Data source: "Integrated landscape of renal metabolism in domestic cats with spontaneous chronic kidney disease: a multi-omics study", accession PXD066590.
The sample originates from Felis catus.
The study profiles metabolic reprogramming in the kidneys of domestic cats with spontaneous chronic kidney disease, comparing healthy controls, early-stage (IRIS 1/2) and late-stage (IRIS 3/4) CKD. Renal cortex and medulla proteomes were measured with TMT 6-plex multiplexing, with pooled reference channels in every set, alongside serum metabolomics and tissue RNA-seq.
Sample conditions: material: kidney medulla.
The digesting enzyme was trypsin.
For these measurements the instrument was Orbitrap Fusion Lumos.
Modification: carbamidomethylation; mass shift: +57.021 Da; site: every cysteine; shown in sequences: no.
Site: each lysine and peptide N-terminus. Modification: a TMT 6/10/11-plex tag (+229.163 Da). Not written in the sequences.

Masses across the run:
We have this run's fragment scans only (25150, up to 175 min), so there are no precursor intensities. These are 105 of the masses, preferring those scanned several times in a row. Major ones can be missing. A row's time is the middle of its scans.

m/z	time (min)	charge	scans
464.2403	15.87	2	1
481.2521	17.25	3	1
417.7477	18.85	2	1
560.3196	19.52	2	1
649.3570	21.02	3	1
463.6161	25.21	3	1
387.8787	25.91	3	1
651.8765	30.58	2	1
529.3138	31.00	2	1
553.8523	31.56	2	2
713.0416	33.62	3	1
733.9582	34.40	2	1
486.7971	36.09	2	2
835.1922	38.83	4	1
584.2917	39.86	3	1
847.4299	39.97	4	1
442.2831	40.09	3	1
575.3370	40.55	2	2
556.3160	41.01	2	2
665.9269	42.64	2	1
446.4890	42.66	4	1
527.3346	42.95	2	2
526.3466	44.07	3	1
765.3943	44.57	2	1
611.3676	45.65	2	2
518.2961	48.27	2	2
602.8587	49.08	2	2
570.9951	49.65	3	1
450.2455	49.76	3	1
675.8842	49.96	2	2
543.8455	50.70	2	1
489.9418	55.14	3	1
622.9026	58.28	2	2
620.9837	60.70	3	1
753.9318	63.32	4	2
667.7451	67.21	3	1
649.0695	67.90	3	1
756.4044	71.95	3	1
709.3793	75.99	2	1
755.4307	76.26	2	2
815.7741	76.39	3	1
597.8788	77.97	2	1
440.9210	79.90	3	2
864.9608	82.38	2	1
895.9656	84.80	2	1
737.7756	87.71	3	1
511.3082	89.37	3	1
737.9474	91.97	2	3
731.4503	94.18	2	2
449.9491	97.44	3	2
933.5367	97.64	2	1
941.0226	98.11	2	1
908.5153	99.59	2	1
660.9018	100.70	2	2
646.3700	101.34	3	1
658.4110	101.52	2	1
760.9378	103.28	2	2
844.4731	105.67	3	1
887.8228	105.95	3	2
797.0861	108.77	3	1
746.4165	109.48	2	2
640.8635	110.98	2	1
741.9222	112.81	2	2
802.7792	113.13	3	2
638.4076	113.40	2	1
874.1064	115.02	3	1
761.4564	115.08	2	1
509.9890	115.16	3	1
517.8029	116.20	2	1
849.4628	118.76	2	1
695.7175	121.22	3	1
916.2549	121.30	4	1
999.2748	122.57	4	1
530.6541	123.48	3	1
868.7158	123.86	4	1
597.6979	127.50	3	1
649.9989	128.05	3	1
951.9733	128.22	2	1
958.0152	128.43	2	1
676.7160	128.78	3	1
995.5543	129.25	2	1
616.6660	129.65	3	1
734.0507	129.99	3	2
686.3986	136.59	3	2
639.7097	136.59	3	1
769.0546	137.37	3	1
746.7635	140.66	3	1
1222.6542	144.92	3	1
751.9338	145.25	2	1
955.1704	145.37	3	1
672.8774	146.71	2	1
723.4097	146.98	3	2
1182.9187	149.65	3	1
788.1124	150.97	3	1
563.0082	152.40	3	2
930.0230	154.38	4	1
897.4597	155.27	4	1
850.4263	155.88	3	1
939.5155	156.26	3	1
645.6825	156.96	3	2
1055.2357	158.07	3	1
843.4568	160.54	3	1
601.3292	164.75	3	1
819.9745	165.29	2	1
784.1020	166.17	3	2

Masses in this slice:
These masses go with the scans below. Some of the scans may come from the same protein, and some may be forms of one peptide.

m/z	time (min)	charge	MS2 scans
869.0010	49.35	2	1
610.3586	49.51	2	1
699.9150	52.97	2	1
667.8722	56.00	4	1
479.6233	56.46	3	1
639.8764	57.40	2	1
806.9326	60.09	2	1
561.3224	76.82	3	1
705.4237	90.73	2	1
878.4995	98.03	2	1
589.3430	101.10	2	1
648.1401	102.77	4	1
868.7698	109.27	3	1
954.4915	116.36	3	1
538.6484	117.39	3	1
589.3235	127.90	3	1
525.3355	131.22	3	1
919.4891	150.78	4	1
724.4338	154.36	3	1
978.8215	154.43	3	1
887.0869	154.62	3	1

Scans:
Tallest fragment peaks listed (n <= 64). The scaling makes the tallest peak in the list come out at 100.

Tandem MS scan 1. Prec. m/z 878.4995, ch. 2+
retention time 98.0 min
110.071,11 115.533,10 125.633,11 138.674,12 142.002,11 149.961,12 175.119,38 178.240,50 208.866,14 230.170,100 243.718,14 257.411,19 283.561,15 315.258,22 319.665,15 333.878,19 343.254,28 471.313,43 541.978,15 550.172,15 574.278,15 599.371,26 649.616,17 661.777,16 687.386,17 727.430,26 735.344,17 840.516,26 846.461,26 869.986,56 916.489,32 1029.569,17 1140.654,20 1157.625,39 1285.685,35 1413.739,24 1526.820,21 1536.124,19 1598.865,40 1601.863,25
Match: LQQQLTQAQEALR, firm, 99%
Source protein: Transducin beta like 2 (TBL2, A0ABI8A5C6)
Fragment matches:
| m/z | ion |
|---|---|
| 175.12 | y1 |
| 916.49 | y8 |
| 1029.57 | y9 |
| 1157.63 | y10 |
| 1285.69 | y11 |
| 1413.74 | y12 |
| 343.25 | b1 |
| 471.31 | b2 |
| 599.37 | b3 |
| 727.43 | b4 |
| 840.52 | b5 |
| 1140.65 | b8 |
| 315.26 | a1 |
| 869.99 | p-17^2 |
| 230.17 | whole tag |

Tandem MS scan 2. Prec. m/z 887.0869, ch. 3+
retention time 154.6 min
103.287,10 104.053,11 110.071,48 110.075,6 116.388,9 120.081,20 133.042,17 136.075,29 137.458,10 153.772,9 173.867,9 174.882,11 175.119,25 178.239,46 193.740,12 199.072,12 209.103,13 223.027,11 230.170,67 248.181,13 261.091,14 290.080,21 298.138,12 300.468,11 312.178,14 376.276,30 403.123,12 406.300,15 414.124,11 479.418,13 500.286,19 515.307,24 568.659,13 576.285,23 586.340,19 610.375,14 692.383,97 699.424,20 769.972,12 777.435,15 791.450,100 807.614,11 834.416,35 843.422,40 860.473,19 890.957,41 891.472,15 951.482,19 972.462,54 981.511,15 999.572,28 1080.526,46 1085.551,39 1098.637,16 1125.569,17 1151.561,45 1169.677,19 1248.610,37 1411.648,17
Match: FSLDVCEAMEYLEGNNFVHR, firm, 99%
Source protein: Tyrosine-protein kinase (CSK, A0ABI8A1D8)
Fragment matches:
| m/z | ion |
|---|---|
| 175.12 | y1 |
| 312.18 | y2 |
| 843.42 | y7 |
| 972.46 | y8 |
| 1085.55 | y9 |
| 1248.61 | y10 |
| 692.38 | b4 |
| 791.45 | b5 |
| 951.48 | b6 |
| 1080.53 | b7 |
| 1151.56 | b8 |
| 1411.65 | b10 |
| 261.09 | int. ME |
| 290.08 | int. CE |
| 104.05 | immonium M |
| 110.07 | immonium H |
| 120.08 | immonium F |
| 133.04 | immonium C(cam) |
| 136.08 | immonium Y |
| 230.17 | whole tag |
Probable co-eluting peptide: VADALTQAVAHM(+15.99)DDLPTAM(+15.99)SALSDLHAYK, charge 4, m/z 887.21; its peaks: y1 376.28, b3 515.31, b4 586.34, y3 610.38, b5 699.42, b8 999.57, b9 1098.64, b10 1169.68

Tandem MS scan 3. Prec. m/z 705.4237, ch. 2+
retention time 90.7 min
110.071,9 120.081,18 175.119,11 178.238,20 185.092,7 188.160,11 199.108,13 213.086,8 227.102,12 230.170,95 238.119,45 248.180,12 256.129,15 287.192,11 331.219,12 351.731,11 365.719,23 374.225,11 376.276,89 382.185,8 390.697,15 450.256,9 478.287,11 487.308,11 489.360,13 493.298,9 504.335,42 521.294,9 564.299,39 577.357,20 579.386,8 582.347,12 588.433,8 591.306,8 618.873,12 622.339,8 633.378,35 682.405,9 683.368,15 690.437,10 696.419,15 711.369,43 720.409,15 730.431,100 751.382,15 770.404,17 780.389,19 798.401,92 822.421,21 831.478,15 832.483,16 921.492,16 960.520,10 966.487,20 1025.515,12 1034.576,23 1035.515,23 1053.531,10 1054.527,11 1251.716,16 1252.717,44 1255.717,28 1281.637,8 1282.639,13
Match: GSTFEAVLK, firm, 98%
Source protein: Ras-related protein Rab (A0ABI7WV51)
Fragment matches:
| m/z | ion |
|---|---|
| 376.28 | y1 |
| 489.36 | y2 |
| 588.43 | y3 |
| 287.19 | b1 |
| 374.23 | b2 |
| 622.34 | b4 |
| 751.38 | b5 |
| 822.42 | b6 |
| 921.49 | b7 |
| 1034.58 | b8 |
| 696.42 | p-18^2 |
| 120.08 | immonium F |
| 230.17 | whole tag |

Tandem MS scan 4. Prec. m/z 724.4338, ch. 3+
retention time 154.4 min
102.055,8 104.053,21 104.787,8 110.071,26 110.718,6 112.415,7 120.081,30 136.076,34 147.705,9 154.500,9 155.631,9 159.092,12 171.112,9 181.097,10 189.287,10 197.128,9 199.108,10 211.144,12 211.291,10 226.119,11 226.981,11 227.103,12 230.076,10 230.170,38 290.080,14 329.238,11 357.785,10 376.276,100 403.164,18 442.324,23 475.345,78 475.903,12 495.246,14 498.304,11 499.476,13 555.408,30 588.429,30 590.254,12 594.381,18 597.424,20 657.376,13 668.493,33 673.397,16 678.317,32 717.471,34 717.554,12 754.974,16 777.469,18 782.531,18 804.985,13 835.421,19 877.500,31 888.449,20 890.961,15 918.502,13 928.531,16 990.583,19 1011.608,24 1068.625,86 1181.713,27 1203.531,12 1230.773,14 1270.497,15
Match: VLILGGGDGGILCEIVK, firm, 99%
Source protein: PABS domain-containing protein (SMS, A0ABI7VXD0)
Fragment matches:
| m/z | ion |
|---|---|
| 376.28 | y1 |
| 475.35 | y2 |
| 588.43 | y3 |
| 717.47 | y4 |
| 877.50 | y5 |
| 990.58 | y6 |
| 329.24 | b1 |
| 442.32 | b2 |
| 555.41 | b3 |
| 668.49 | b4 |
| 782.53 | b6 |
| 1011.61 | b9 |
| 1068.63 | b10 |
| 1181.71 | b11 |
| 171.11 | int. LG |
| 230.08 | int. GGD |
| 290.08 | int. CE |
| 403.16 | int. LCE |
| 102.06 | immonium E |
| 230.17 | whole tag |

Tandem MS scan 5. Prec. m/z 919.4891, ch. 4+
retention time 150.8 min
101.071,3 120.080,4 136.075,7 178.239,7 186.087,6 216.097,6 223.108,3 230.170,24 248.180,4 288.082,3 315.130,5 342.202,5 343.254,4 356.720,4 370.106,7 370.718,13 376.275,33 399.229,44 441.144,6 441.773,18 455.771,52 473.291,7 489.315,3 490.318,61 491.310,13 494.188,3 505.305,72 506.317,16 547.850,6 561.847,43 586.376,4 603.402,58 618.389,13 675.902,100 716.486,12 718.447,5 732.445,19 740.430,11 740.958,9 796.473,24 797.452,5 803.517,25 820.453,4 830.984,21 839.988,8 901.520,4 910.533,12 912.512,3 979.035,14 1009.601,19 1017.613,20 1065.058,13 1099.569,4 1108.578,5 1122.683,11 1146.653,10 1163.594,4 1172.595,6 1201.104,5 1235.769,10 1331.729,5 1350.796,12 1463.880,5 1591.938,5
Match: IYPHGLVLLDLQSYDGDSQGQEVDSLLNK, firm, 99%
Source protein: PABS domain-containing protein (SMS, A0ABI7VXD0)
Fragment matches:
| m/z | ion |
|---|---|
| 376.28 | y1 |
| 490.32 | y2 |
| 603.40 | y3 |
| 716.49 | y4 |
| 803.52 | y5 |
| 1017.61 | y7 |
| 1146.65 | y8 |
| 1331.73 | y10 |
| 343.25 | b1 |
| 506.32 | b2 |
| 740.43 | b4 |
| 370.72 | b4^2 |
| 797.45 | b5 |
| 399.23 | b5^2 |
| 910.53 | b6 |
| 455.77 | b6^2 |
| 1009.60 | b7 |
| 505.31 | b7^2 |
| 1122.68 | b8 |
| 561.85 | b8^2 |
| 1235.77 | b9 |
| 618.39 | b9^2 |
| 1350.80 | b10 |
| 675.90 | b10^2 |
| 1463.88 | b11 |
| 732.45 | b11^2 |
| 1591.94 | b12 |
| 796.47 | b12^2 |
| 839.99 | b13^2 |
| 979.04 | b15^2 |
| 1065.06 | b17^2 |
| 1108.58 | b18^2 |
| 1172.60 | b19^2 |
| 1201.10 | b20^2 |
| 473.29 | y2-17 |
| 586.38 | y3-17 |
| 901.52 | y6-17 |
| 830.98 | b13-18^2 |
| 912.51 | b14-18^2 |
| 1099.57 | b18-18^2 |
| 1163.59 | b19-18^2 |
| 186.09 | int. QG |
| 216.10 | int. QS |
| 288.08 | int. DGD |
| 315.13 | int. GQE |
| 342.20 | int. LLD |
| 494.19 | int. QSYD |
| 101.07 | immonium Q |
| 136.08 | immonium Y |
| 230.17 | whole tag |

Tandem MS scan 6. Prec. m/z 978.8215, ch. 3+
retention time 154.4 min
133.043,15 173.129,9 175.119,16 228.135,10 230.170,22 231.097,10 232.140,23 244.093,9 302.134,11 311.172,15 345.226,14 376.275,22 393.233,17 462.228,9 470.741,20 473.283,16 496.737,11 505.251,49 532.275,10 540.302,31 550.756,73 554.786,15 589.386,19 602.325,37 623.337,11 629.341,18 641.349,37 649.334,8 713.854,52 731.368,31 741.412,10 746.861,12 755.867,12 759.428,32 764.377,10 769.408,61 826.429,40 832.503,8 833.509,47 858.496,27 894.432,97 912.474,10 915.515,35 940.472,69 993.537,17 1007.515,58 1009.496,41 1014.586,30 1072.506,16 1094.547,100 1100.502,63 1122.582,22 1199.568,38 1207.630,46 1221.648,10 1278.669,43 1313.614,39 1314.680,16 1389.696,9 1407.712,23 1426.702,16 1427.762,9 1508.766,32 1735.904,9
Match: YFTQGNCVNLTEALSLYEEQLGR, firm, 99%
Source protein: PABS domain-containing protein (SMS, A0ABI7VXD0)
Fragment matches:
| m/z | ion |
|---|---|
| 175.12 | y1 |
| 232.14 | y2 |
| 345.23 | y3 |
| 473.28 | y4 |
| 602.33 | y5 |
| 731.37 | y6 |
| 894.43 | y7 |
| 1007.52 | y8 |
| 1094.55 | y9 |
| 1207.63 | y10 |
| 1278.67 | y11 |
| 1407.71 | y12 |
| 1508.77 | y13 |
| 393.23 | b1 |
| 540.30 | b2 |
| 641.35 | b3 |
| 769.41 | b4 |
| 826.43 | b5 |
| 940.47 | b6 |
| 1100.50 | b7 |
| 1199.57 | b8 |
| 1313.61 | b9 |
| 1426.70 | b10 |
| 1389.70 | y12-18 |
| 623.34 | b3-18 |
| 741.41 | a4 |
| 912.47 | a6 |
| 1072.51 | a7 |
| 228.14 | int. NL |
| 231.10 | int. TE |
| 302.13 | int. TEA |
| 133.04 | immonium C(cam) |
| 230.17 | whole tag |

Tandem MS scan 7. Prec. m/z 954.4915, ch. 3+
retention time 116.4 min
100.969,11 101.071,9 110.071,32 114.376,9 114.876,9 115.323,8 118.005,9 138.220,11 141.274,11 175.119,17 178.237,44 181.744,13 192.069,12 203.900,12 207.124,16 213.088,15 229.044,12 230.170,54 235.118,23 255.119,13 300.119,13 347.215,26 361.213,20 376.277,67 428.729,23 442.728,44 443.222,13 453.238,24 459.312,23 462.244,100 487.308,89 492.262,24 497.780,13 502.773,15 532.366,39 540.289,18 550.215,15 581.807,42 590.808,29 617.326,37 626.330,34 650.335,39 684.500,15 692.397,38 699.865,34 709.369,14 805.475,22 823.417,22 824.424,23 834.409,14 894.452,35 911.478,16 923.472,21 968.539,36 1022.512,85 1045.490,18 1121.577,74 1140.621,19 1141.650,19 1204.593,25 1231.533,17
Match: unassigned

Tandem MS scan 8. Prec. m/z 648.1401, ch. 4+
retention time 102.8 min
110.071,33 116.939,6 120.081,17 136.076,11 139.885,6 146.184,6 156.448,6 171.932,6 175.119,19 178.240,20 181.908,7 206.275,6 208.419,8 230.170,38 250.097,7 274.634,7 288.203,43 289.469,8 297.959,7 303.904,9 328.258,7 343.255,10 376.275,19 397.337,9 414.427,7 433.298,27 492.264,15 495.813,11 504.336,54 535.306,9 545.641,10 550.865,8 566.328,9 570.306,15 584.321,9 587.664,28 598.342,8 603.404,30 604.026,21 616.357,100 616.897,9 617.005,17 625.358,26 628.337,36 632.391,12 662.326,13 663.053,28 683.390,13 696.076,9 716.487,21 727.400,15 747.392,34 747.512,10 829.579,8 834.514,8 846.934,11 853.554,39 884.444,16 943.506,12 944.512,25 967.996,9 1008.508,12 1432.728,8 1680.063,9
Match: QM(+15.99)ELHPDKPPILLVAGK, firm, 99%
Source protein: Unconventional myosin-VI (MYO6, A0ABI7XDY8)
Fragment matches:
| m/z | ion |
|---|---|
| 376.28 | y1 |
| 433.30 | y2 |
| 504.34 | y3 |
| 603.40 | y4 |
| 716.49 | y5 |
| 829.58 | y6 |
| 747.51 | y10^2 |
| 853.55 | y12^2 |
| 747.39 | b4 |
| 884.44 | b5 |
| 727.40 | b8^2 |
| 587.66 | b11^3 |
| 625.36 | b12^3 |
| 663.05 | b13^3 |
| 696.08 | b14^3 |
| 570.31 | b3-64 |
| 683.39 | b4-64 |
| 110.07 | immonium H |
| 230.17 | whole tag |

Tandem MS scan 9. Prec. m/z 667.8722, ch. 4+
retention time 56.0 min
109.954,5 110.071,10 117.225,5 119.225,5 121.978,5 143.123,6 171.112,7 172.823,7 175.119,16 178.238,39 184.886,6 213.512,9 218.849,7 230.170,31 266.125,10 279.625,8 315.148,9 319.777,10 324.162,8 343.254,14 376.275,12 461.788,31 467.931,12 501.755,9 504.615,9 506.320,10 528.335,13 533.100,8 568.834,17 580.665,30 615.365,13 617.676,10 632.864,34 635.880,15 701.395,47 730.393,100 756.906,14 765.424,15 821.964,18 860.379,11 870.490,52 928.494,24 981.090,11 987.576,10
Match: LGQSDPTPLQHQVDVYQKR at M+1, firm, 99%
Source protein: Transketolase (TKT, A0ABI7YVR3)
Fragment matches:
| m/z | ion |
|---|---|
| 175.12 | y1 |
| 461.79 | y5^2 |
| 568.83 | y7^2 |
| 632.86 | y8^2 |
| 701.40 | y9^2 |
| 467.93 | y9^3 |
| 765.42 | y10^2 |
| 821.96 | y11^2 |
| 870.49 | y12^2 |
| 580.67 | y12^3 |
| 343.25 | b1 |
| 528.34 | b3 |
| 615.37 | b4 |
| 730.39 | b5 |
| 928.49 | b7 |
| 756.91 | y10-17^2 |
| 266.13 | int. QH |
| 110.07 | immonium H |
| 230.17 | whole tag |

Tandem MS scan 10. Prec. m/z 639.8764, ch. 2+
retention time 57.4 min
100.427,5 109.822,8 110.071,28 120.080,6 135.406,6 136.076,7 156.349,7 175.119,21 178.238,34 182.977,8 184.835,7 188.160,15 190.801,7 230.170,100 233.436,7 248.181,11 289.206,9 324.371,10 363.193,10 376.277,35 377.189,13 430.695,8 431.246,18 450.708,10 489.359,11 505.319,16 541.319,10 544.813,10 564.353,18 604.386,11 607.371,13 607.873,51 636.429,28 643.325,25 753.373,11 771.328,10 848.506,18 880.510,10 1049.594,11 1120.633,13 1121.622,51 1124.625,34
Match: SNPDFLK, good, 95%
Source protein: PH domain-containing protein (MPRIP, A0ABI7YER9)
Fragment matches:
| m/z | ion |
|---|---|
| 376.28 | y1 |
| 489.36 | y2 |
| 636.43 | y3 |
| 848.51 | y5 |
| 431.25 | b2 |
| 643.33 | b4 |
| 289.21 | a1 |
| 120.08 | immonium F |
| 230.17 | whole tag |

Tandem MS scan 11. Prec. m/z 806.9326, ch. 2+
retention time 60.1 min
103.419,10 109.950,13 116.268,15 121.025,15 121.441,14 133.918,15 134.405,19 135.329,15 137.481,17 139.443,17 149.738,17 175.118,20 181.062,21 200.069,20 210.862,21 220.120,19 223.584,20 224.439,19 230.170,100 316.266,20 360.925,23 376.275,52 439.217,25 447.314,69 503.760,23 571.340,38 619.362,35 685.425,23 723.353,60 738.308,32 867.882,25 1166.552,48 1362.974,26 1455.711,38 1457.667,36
Match: GSFSDTGLGDAK, good, 90%
Source protein: Thyroid hormone receptor associated protein 3 (THRAP3, A0ABI7YUA9)
Fragment matches:
| m/z | ion |
|---|---|
| 376.28 | y1 |
| 447.31 | y2 |
| 619.36 | y4 |
| 723.35 | b5 |
| 1166.55 | b10 |
| 230.17 | whole tag |

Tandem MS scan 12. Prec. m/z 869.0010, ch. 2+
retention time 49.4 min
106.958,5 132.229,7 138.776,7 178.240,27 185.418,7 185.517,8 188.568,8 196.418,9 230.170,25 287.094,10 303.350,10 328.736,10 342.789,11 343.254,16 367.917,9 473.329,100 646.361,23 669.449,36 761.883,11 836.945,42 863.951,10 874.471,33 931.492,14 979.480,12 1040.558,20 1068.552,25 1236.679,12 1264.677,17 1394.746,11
Match: ITSDLDGHPVPK, firm, 99%
Source protein: Transketolase (TKT, A0ABI7YVR3)
Fragment matches:
| m/z | ion |
|---|---|
| 473.33 | y2 |
| 669.45 | y4 |
| 1394.75 | y11 |
| 343.25 | b1 |
| 646.36 | b4 |
| 874.47 | b6 |
| 931.49 | b7 |
| 1068.55 | b8 |
| 1264.68 | b10 |
| 1040.56 | a8 |
| 1236.68 | a10 |
| 230.17 | whole tag |

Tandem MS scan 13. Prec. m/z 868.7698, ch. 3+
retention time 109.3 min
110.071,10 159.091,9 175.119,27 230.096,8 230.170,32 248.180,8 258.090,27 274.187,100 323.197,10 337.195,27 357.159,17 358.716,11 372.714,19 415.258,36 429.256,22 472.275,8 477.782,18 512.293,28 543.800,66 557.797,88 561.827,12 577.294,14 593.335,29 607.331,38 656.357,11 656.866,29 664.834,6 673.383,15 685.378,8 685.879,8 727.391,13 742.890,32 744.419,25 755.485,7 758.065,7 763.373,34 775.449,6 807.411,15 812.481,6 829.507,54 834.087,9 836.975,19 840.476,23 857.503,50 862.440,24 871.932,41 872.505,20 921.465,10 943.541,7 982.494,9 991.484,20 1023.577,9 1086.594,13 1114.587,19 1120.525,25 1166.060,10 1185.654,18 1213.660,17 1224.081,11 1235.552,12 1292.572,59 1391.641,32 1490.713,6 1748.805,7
Match: GRTEAIPCVVGDEEVWTSDVR, firm, 99%
Source protein: Multifunctional fusion protein (ALDH4A1, A0ABI7YPM2)
Fragment matches:
| m/z | ion |
|---|---|
| 175.12 | y1 |
| 274.19 | y2 |
| 577.29 | y5 |
| 763.37 | y6 |
| 862.44 | y7 |
| 991.48 | y8 |
| 1120.53 | y9 |
| 1235.55 | y10 |
| 1292.57 | y11 |
| 1391.64 | y12 |
| 1490.71 | y13 |
| 673.38 | b4 |
| 337.20 | b4^2 |
| 744.42 | b5 |
| 372.71 | b5^2 |
| 857.50 | b6 |
| 429.26 | b6^2 |
| 477.78 | b7^2 |
| 1114.59 | b8 |
| 557.80 | b8^2 |
| 1213.66 | b9 |
| 607.33 | b9^2 |
| 656.87 | b10^2 |
| 685.38 | b11^2 |
| 742.89 | b12^2 |
| 807.41 | b13^2 |
| 871.93 | b14^2 |
| 921.47 | b15^2 |
| 1166.06 | b19^2 |
| 656.36 | b4-17 |
| 727.39 | b5-17 |
| 840.48 | b6-17 |
| 829.51 | a6 |
| 1086.59 | a8 |
| 1185.65 | a9 |
| 230.10 | int. PC-28 |
| 258.09 | int. PC |
| 357.16 | int. PCV |
| 159.09 | immonium W |
| 230.17 | whole tag |
| 685.88 | b11^2 iso1 |

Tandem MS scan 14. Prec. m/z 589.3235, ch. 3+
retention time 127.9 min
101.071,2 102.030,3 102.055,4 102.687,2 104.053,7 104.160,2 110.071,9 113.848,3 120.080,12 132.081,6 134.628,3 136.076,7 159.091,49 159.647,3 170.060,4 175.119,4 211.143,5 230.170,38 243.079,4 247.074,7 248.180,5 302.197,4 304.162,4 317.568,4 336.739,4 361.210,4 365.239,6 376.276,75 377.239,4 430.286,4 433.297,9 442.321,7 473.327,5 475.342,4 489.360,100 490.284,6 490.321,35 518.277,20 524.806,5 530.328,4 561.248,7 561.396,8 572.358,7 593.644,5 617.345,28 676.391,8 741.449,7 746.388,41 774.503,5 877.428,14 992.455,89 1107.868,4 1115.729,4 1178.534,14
Match: SNSVEMDWVLK, firm, 99%
Source protein: a variant or close relative of RRM domain-containing protein (HNRNPH1, A0ABI7ZRR1)
Fragment matches:
| m/z | ion |
|---|---|
| 376.28 | y1 |
| 489.36 | y2 |
| 774.50 | y4 |
| 518.28 | b3 |
| 617.35 | b4 |
| 746.39 | b5 |
| 877.43 | b6 |
| 992.46 | b7 |
| 1178.53 | b8 |
| 490.28 | a3 |
| 247.07 | int. MD |
| 102.06 | immonium E |
| 104.05 | immonium M |
| 159.09 | immonium W |
| 230.17 | whole tag |

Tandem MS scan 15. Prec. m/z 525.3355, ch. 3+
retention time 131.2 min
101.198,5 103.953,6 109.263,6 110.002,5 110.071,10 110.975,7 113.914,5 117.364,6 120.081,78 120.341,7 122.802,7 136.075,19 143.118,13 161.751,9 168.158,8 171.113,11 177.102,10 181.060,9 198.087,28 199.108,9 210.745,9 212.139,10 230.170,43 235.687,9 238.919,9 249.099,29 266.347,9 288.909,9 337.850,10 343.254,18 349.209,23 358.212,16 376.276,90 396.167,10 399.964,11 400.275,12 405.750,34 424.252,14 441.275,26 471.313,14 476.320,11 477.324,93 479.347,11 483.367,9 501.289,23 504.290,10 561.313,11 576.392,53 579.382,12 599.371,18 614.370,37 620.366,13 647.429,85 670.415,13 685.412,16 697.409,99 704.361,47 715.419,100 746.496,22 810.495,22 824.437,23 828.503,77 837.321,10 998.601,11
Match: GDVLTIVAVTK, firm, 99%
Source protein: Tyrosine-protein kinase (CSK, A0ABI8A1D8)
Fragment matches:
| m/z | ion |
|---|---|
| 376.28 | y1 |
| 477.32 | y2 |
| 576.39 | y3 |
| 647.43 | y4 |
| 746.50 | y5 |
| 501.29 | b3 |
| 614.37 | b4 |
| 715.42 | b5 |
| 828.50 | b6 |
| 998.60 | b8 |
| 697.41 | b5-18 |
| 810.50 | b6-18 |
| 143.12 | int. VA-28 |
| 171.11 | int. VA |
| 230.17 | whole tag |

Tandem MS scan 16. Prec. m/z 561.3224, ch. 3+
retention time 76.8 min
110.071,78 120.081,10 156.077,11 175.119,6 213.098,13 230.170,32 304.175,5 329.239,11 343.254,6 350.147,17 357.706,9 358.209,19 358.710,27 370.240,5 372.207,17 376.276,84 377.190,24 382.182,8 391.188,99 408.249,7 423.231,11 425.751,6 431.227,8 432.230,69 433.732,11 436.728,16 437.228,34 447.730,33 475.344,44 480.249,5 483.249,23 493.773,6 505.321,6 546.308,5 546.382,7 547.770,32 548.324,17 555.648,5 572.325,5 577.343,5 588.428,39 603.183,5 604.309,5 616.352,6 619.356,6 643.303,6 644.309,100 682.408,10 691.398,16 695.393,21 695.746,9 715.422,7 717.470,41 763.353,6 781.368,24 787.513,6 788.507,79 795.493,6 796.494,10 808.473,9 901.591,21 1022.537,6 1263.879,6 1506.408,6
Match: SDPDHLAELVK, firm, 99%
Source protein: Unconventional myosin-VI (MYO6, A0ABI7XDY8)
Fragment matches:
| m/z | ion |
|---|---|
| 376.28 | y1 |
| 475.34 | y2 |
| 588.43 | y3 |
| 717.47 | y4 |
| 788.51 | y5 |
| 901.59 | y6 |
| 577.34 | y8^2 |
| 432.23 | b2 |
| 644.31 | b4 |
| 781.37 | b5 |
| 391.19 | b5^2 |
| 447.73 | b6^2 |
| 483.25 | b7^2 |
| 547.77 | b8^2 |
| 604.31 | b9^2 |
| 763.35 | b5-18 |
| 382.18 | b5-18^2 |
| 555.65 | p-17^3 |
| 350.15 | int. PDH |
| 110.07 | immonium H |
| 230.17 | whole tag |

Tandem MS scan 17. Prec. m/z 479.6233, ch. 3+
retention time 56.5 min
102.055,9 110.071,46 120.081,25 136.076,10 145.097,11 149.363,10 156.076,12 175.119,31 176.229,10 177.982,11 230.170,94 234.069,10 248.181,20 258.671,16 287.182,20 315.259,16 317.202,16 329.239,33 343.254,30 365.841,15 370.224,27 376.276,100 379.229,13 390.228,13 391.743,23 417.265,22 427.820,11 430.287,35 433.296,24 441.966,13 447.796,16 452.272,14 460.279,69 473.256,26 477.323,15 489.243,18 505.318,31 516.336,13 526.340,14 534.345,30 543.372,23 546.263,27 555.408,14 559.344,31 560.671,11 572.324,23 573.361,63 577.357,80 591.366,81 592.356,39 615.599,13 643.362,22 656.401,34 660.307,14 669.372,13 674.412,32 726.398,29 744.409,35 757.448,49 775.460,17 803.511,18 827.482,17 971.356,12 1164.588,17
Match: VMLTTAGGTK, firm, 99%
Source protein: Unconventional myosin-VI (MYO6, A0ABI7XDY8)
Fragment matches:
| m/z | ion |
|---|---|
| 376.28 | y1 |
| 477.32 | y2 |
| 534.35 | y3 |
| 591.37 | y4 |
| 329.24 | b1 |
| 460.28 | b2 |
| 573.36 | b3 |
| 674.41 | b4 |
| 775.46 | b5 |
| 516.34 | y3-18 |
| 258.67 | y3-18^2 |
| 287.18 | y4-18^2 |
| 656.40 | b4-18 |
| 757.45 | b5-18 |
| 230.17 | whole tag |

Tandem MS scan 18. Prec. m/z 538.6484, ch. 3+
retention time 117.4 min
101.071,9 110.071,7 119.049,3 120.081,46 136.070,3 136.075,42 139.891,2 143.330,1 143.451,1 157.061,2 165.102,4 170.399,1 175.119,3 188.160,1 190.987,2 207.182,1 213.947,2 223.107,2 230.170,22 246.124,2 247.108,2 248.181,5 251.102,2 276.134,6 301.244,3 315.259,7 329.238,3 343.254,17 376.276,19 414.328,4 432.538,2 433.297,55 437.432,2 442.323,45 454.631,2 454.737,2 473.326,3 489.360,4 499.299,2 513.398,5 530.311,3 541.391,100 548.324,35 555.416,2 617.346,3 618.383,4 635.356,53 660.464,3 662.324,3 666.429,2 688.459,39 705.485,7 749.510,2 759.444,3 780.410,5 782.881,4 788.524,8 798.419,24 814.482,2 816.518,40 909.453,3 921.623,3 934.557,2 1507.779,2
Match: no confident match

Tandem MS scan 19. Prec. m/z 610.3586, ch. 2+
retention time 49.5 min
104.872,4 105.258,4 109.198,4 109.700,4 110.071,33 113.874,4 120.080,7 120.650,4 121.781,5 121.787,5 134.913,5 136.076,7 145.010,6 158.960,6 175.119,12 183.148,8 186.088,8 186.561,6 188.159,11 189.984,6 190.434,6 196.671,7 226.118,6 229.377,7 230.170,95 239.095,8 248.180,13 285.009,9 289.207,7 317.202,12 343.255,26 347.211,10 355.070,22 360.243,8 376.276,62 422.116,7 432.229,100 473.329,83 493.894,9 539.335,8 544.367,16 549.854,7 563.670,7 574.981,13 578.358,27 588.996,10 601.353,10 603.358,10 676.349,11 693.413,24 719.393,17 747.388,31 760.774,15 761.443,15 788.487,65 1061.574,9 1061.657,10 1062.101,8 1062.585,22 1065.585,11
Match: SDPFAPK, good, 95%
Source protein: Thyroid hormone receptor associated protein 3 (THRAP3, A0ABI7YUA9)
Fragment matches:
| m/z | ion |
|---|---|
| 376.28 | y1 |
| 473.33 | y2 |
| 544.37 | y3 |
| 788.49 | y5 |
| 317.20 | b1 |
| 432.23 | b2 |
| 676.35 | b4 |
| 747.39 | b5 |
| 289.21 | a1 |
| 719.39 | a5 |
| 601.35 | p-18^2 |
| 120.08 | immonium F |
| 230.17 | whole tag |

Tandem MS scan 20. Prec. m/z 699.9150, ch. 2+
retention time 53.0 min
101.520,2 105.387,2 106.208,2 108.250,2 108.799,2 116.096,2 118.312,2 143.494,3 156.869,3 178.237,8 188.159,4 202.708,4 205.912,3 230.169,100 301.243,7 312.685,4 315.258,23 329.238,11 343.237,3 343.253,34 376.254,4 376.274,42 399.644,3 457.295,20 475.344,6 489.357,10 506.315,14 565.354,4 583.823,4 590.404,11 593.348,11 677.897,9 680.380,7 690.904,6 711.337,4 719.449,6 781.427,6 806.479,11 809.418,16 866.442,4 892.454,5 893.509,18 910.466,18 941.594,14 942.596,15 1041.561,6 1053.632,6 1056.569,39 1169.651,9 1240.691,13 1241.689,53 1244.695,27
Match: IYSSETIK, firm, 99%
Source protein: Unconventional myosin-VI (MYO6, A0ABI7XDY8)
Fragment matches:
| m/z | ion |
|---|---|
| 376.27 | y1 |
| 489.36 | y2 |
| 590.40 | y3 |
| 719.45 | y4 |
| 806.48 | y5 |
| 893.51 | y6 |
| 1056.57 | y7 |
| 343.25 | b1 |
| 506.32 | b2 |
| 593.35 | b3 |
| 680.38 | b4 |
| 809.42 | b5 |
| 910.47 | b6 |
| 892.45 | b6-18 |
| 315.26 | a1 |
| 565.35 | a3 |
| 781.43 | a5 |
| 690.90 | p-18^2 |
| 230.17 | whole tag |

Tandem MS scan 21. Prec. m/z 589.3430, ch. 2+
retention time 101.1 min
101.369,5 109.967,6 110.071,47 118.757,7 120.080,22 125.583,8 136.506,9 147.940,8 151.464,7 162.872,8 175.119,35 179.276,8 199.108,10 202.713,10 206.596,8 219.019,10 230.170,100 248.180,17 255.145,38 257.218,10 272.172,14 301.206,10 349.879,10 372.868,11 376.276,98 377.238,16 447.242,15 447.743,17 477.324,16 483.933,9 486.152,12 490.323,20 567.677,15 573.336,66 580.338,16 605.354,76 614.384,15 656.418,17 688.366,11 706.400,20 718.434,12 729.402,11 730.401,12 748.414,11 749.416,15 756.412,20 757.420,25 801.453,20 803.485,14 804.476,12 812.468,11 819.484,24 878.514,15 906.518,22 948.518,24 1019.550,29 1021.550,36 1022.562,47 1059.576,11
Match: FLDTLSPR, firm, 99%
Source protein: Insulin-like growth factor-binding protein 3 (IGFBP3, A0ABI7X3Y3)
Fragment matches:
| m/z | ion |
|---|---|
| 175.12 | y1 |
| 272.17 | y2 |
| 573.34 | y5 |
| 688.37 | y6 |
| 801.45 | y7 |
| 377.24 | b1 |
| 490.32 | b2 |
| 605.35 | b3 |
| 706.40 | b4 |
| 819.48 | b5 |
| 906.52 | b6 |
| 255.15 | y2-17 |
| 580.34 | p-18^2 |
| 120.08 | immonium F |
| 230.17 | whole tag |

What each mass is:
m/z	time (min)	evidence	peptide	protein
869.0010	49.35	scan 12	ITSDLDGHPVPK	TKT
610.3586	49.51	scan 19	SDPFAPK	THRAP3
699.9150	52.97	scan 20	IYSSETIK	MYO6
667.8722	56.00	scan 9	LGQSDPTPLQHQVDVYQKR at M+1	TKT
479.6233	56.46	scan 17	VMLTTAGGTK	MYO6
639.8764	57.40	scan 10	SNPDFLK	MPRIP
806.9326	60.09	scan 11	GSFSDTGLGDAK	THRAP3
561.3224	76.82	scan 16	SDPDHLAELVK	MYO6
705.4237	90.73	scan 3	GSTFEAVLK	Ras-related protein Rab (A0ABI7WV51)
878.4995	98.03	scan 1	LQQQLTQAQEALR	TBL2
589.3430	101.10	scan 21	FLDTLSPR	IGFBP3
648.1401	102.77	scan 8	QM(+15.99)ELHPDKPPILLVAGK	MYO6
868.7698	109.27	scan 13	GRTEAIPCVVGDEEVWTSDVR	ALDH4A1
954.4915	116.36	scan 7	not assigned	-
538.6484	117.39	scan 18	not assigned	-
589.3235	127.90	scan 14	SNSVEMDWVLK	a variant or close relative of HNRNPH1
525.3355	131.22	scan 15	GDVLTIVAVTK	CSK
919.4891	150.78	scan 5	IYPHGLVLLDLQSYDGDSQGQEVDSLLNK	SMS
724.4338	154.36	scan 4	VLILGGGDGGILCEIVK	SMS
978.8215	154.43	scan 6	YFTQGNCVNLTEALSLYEEQLGR	SMS
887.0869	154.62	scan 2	FSLDVCEAMEYLEGNNFVHR	CSK

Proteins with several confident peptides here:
- Scans 2 and 15: 2 peptides of Tyrosine-protein kinase (CSK, A0ABI8A1D8). These scans cover residues 33-43 and 294-313 of its 450 residues.
- Scans 4, 5 and 6: 3 peptides of PABS domain-containing protein (SMS, A0ABI7VXD0). These scans cover residues 174-202, 304-320 and 422-444 of its 476 residues.
- Scans 8, 16, 17 and 20: 4 peptides of Unconventional myosin-VI (MYO6, A0ABI7XDY8). These scans cover residues 106-113, 394-403, 772-782 and 1214-1230 of its 1294 residues.
- Scans 9 and 12: 2 peptides of Transketolase (TKT, A0ABI7YVR3). These scans cover residues 103-114 and 250-268 of its 686 residues.
- Scans 11 and 19: 2 peptides of Thyroid hormone receptor associated protein 3 (THRAP3, A0ABI7YUA9). These scans cover residues 377-388 and 391-397 of its 958 residues.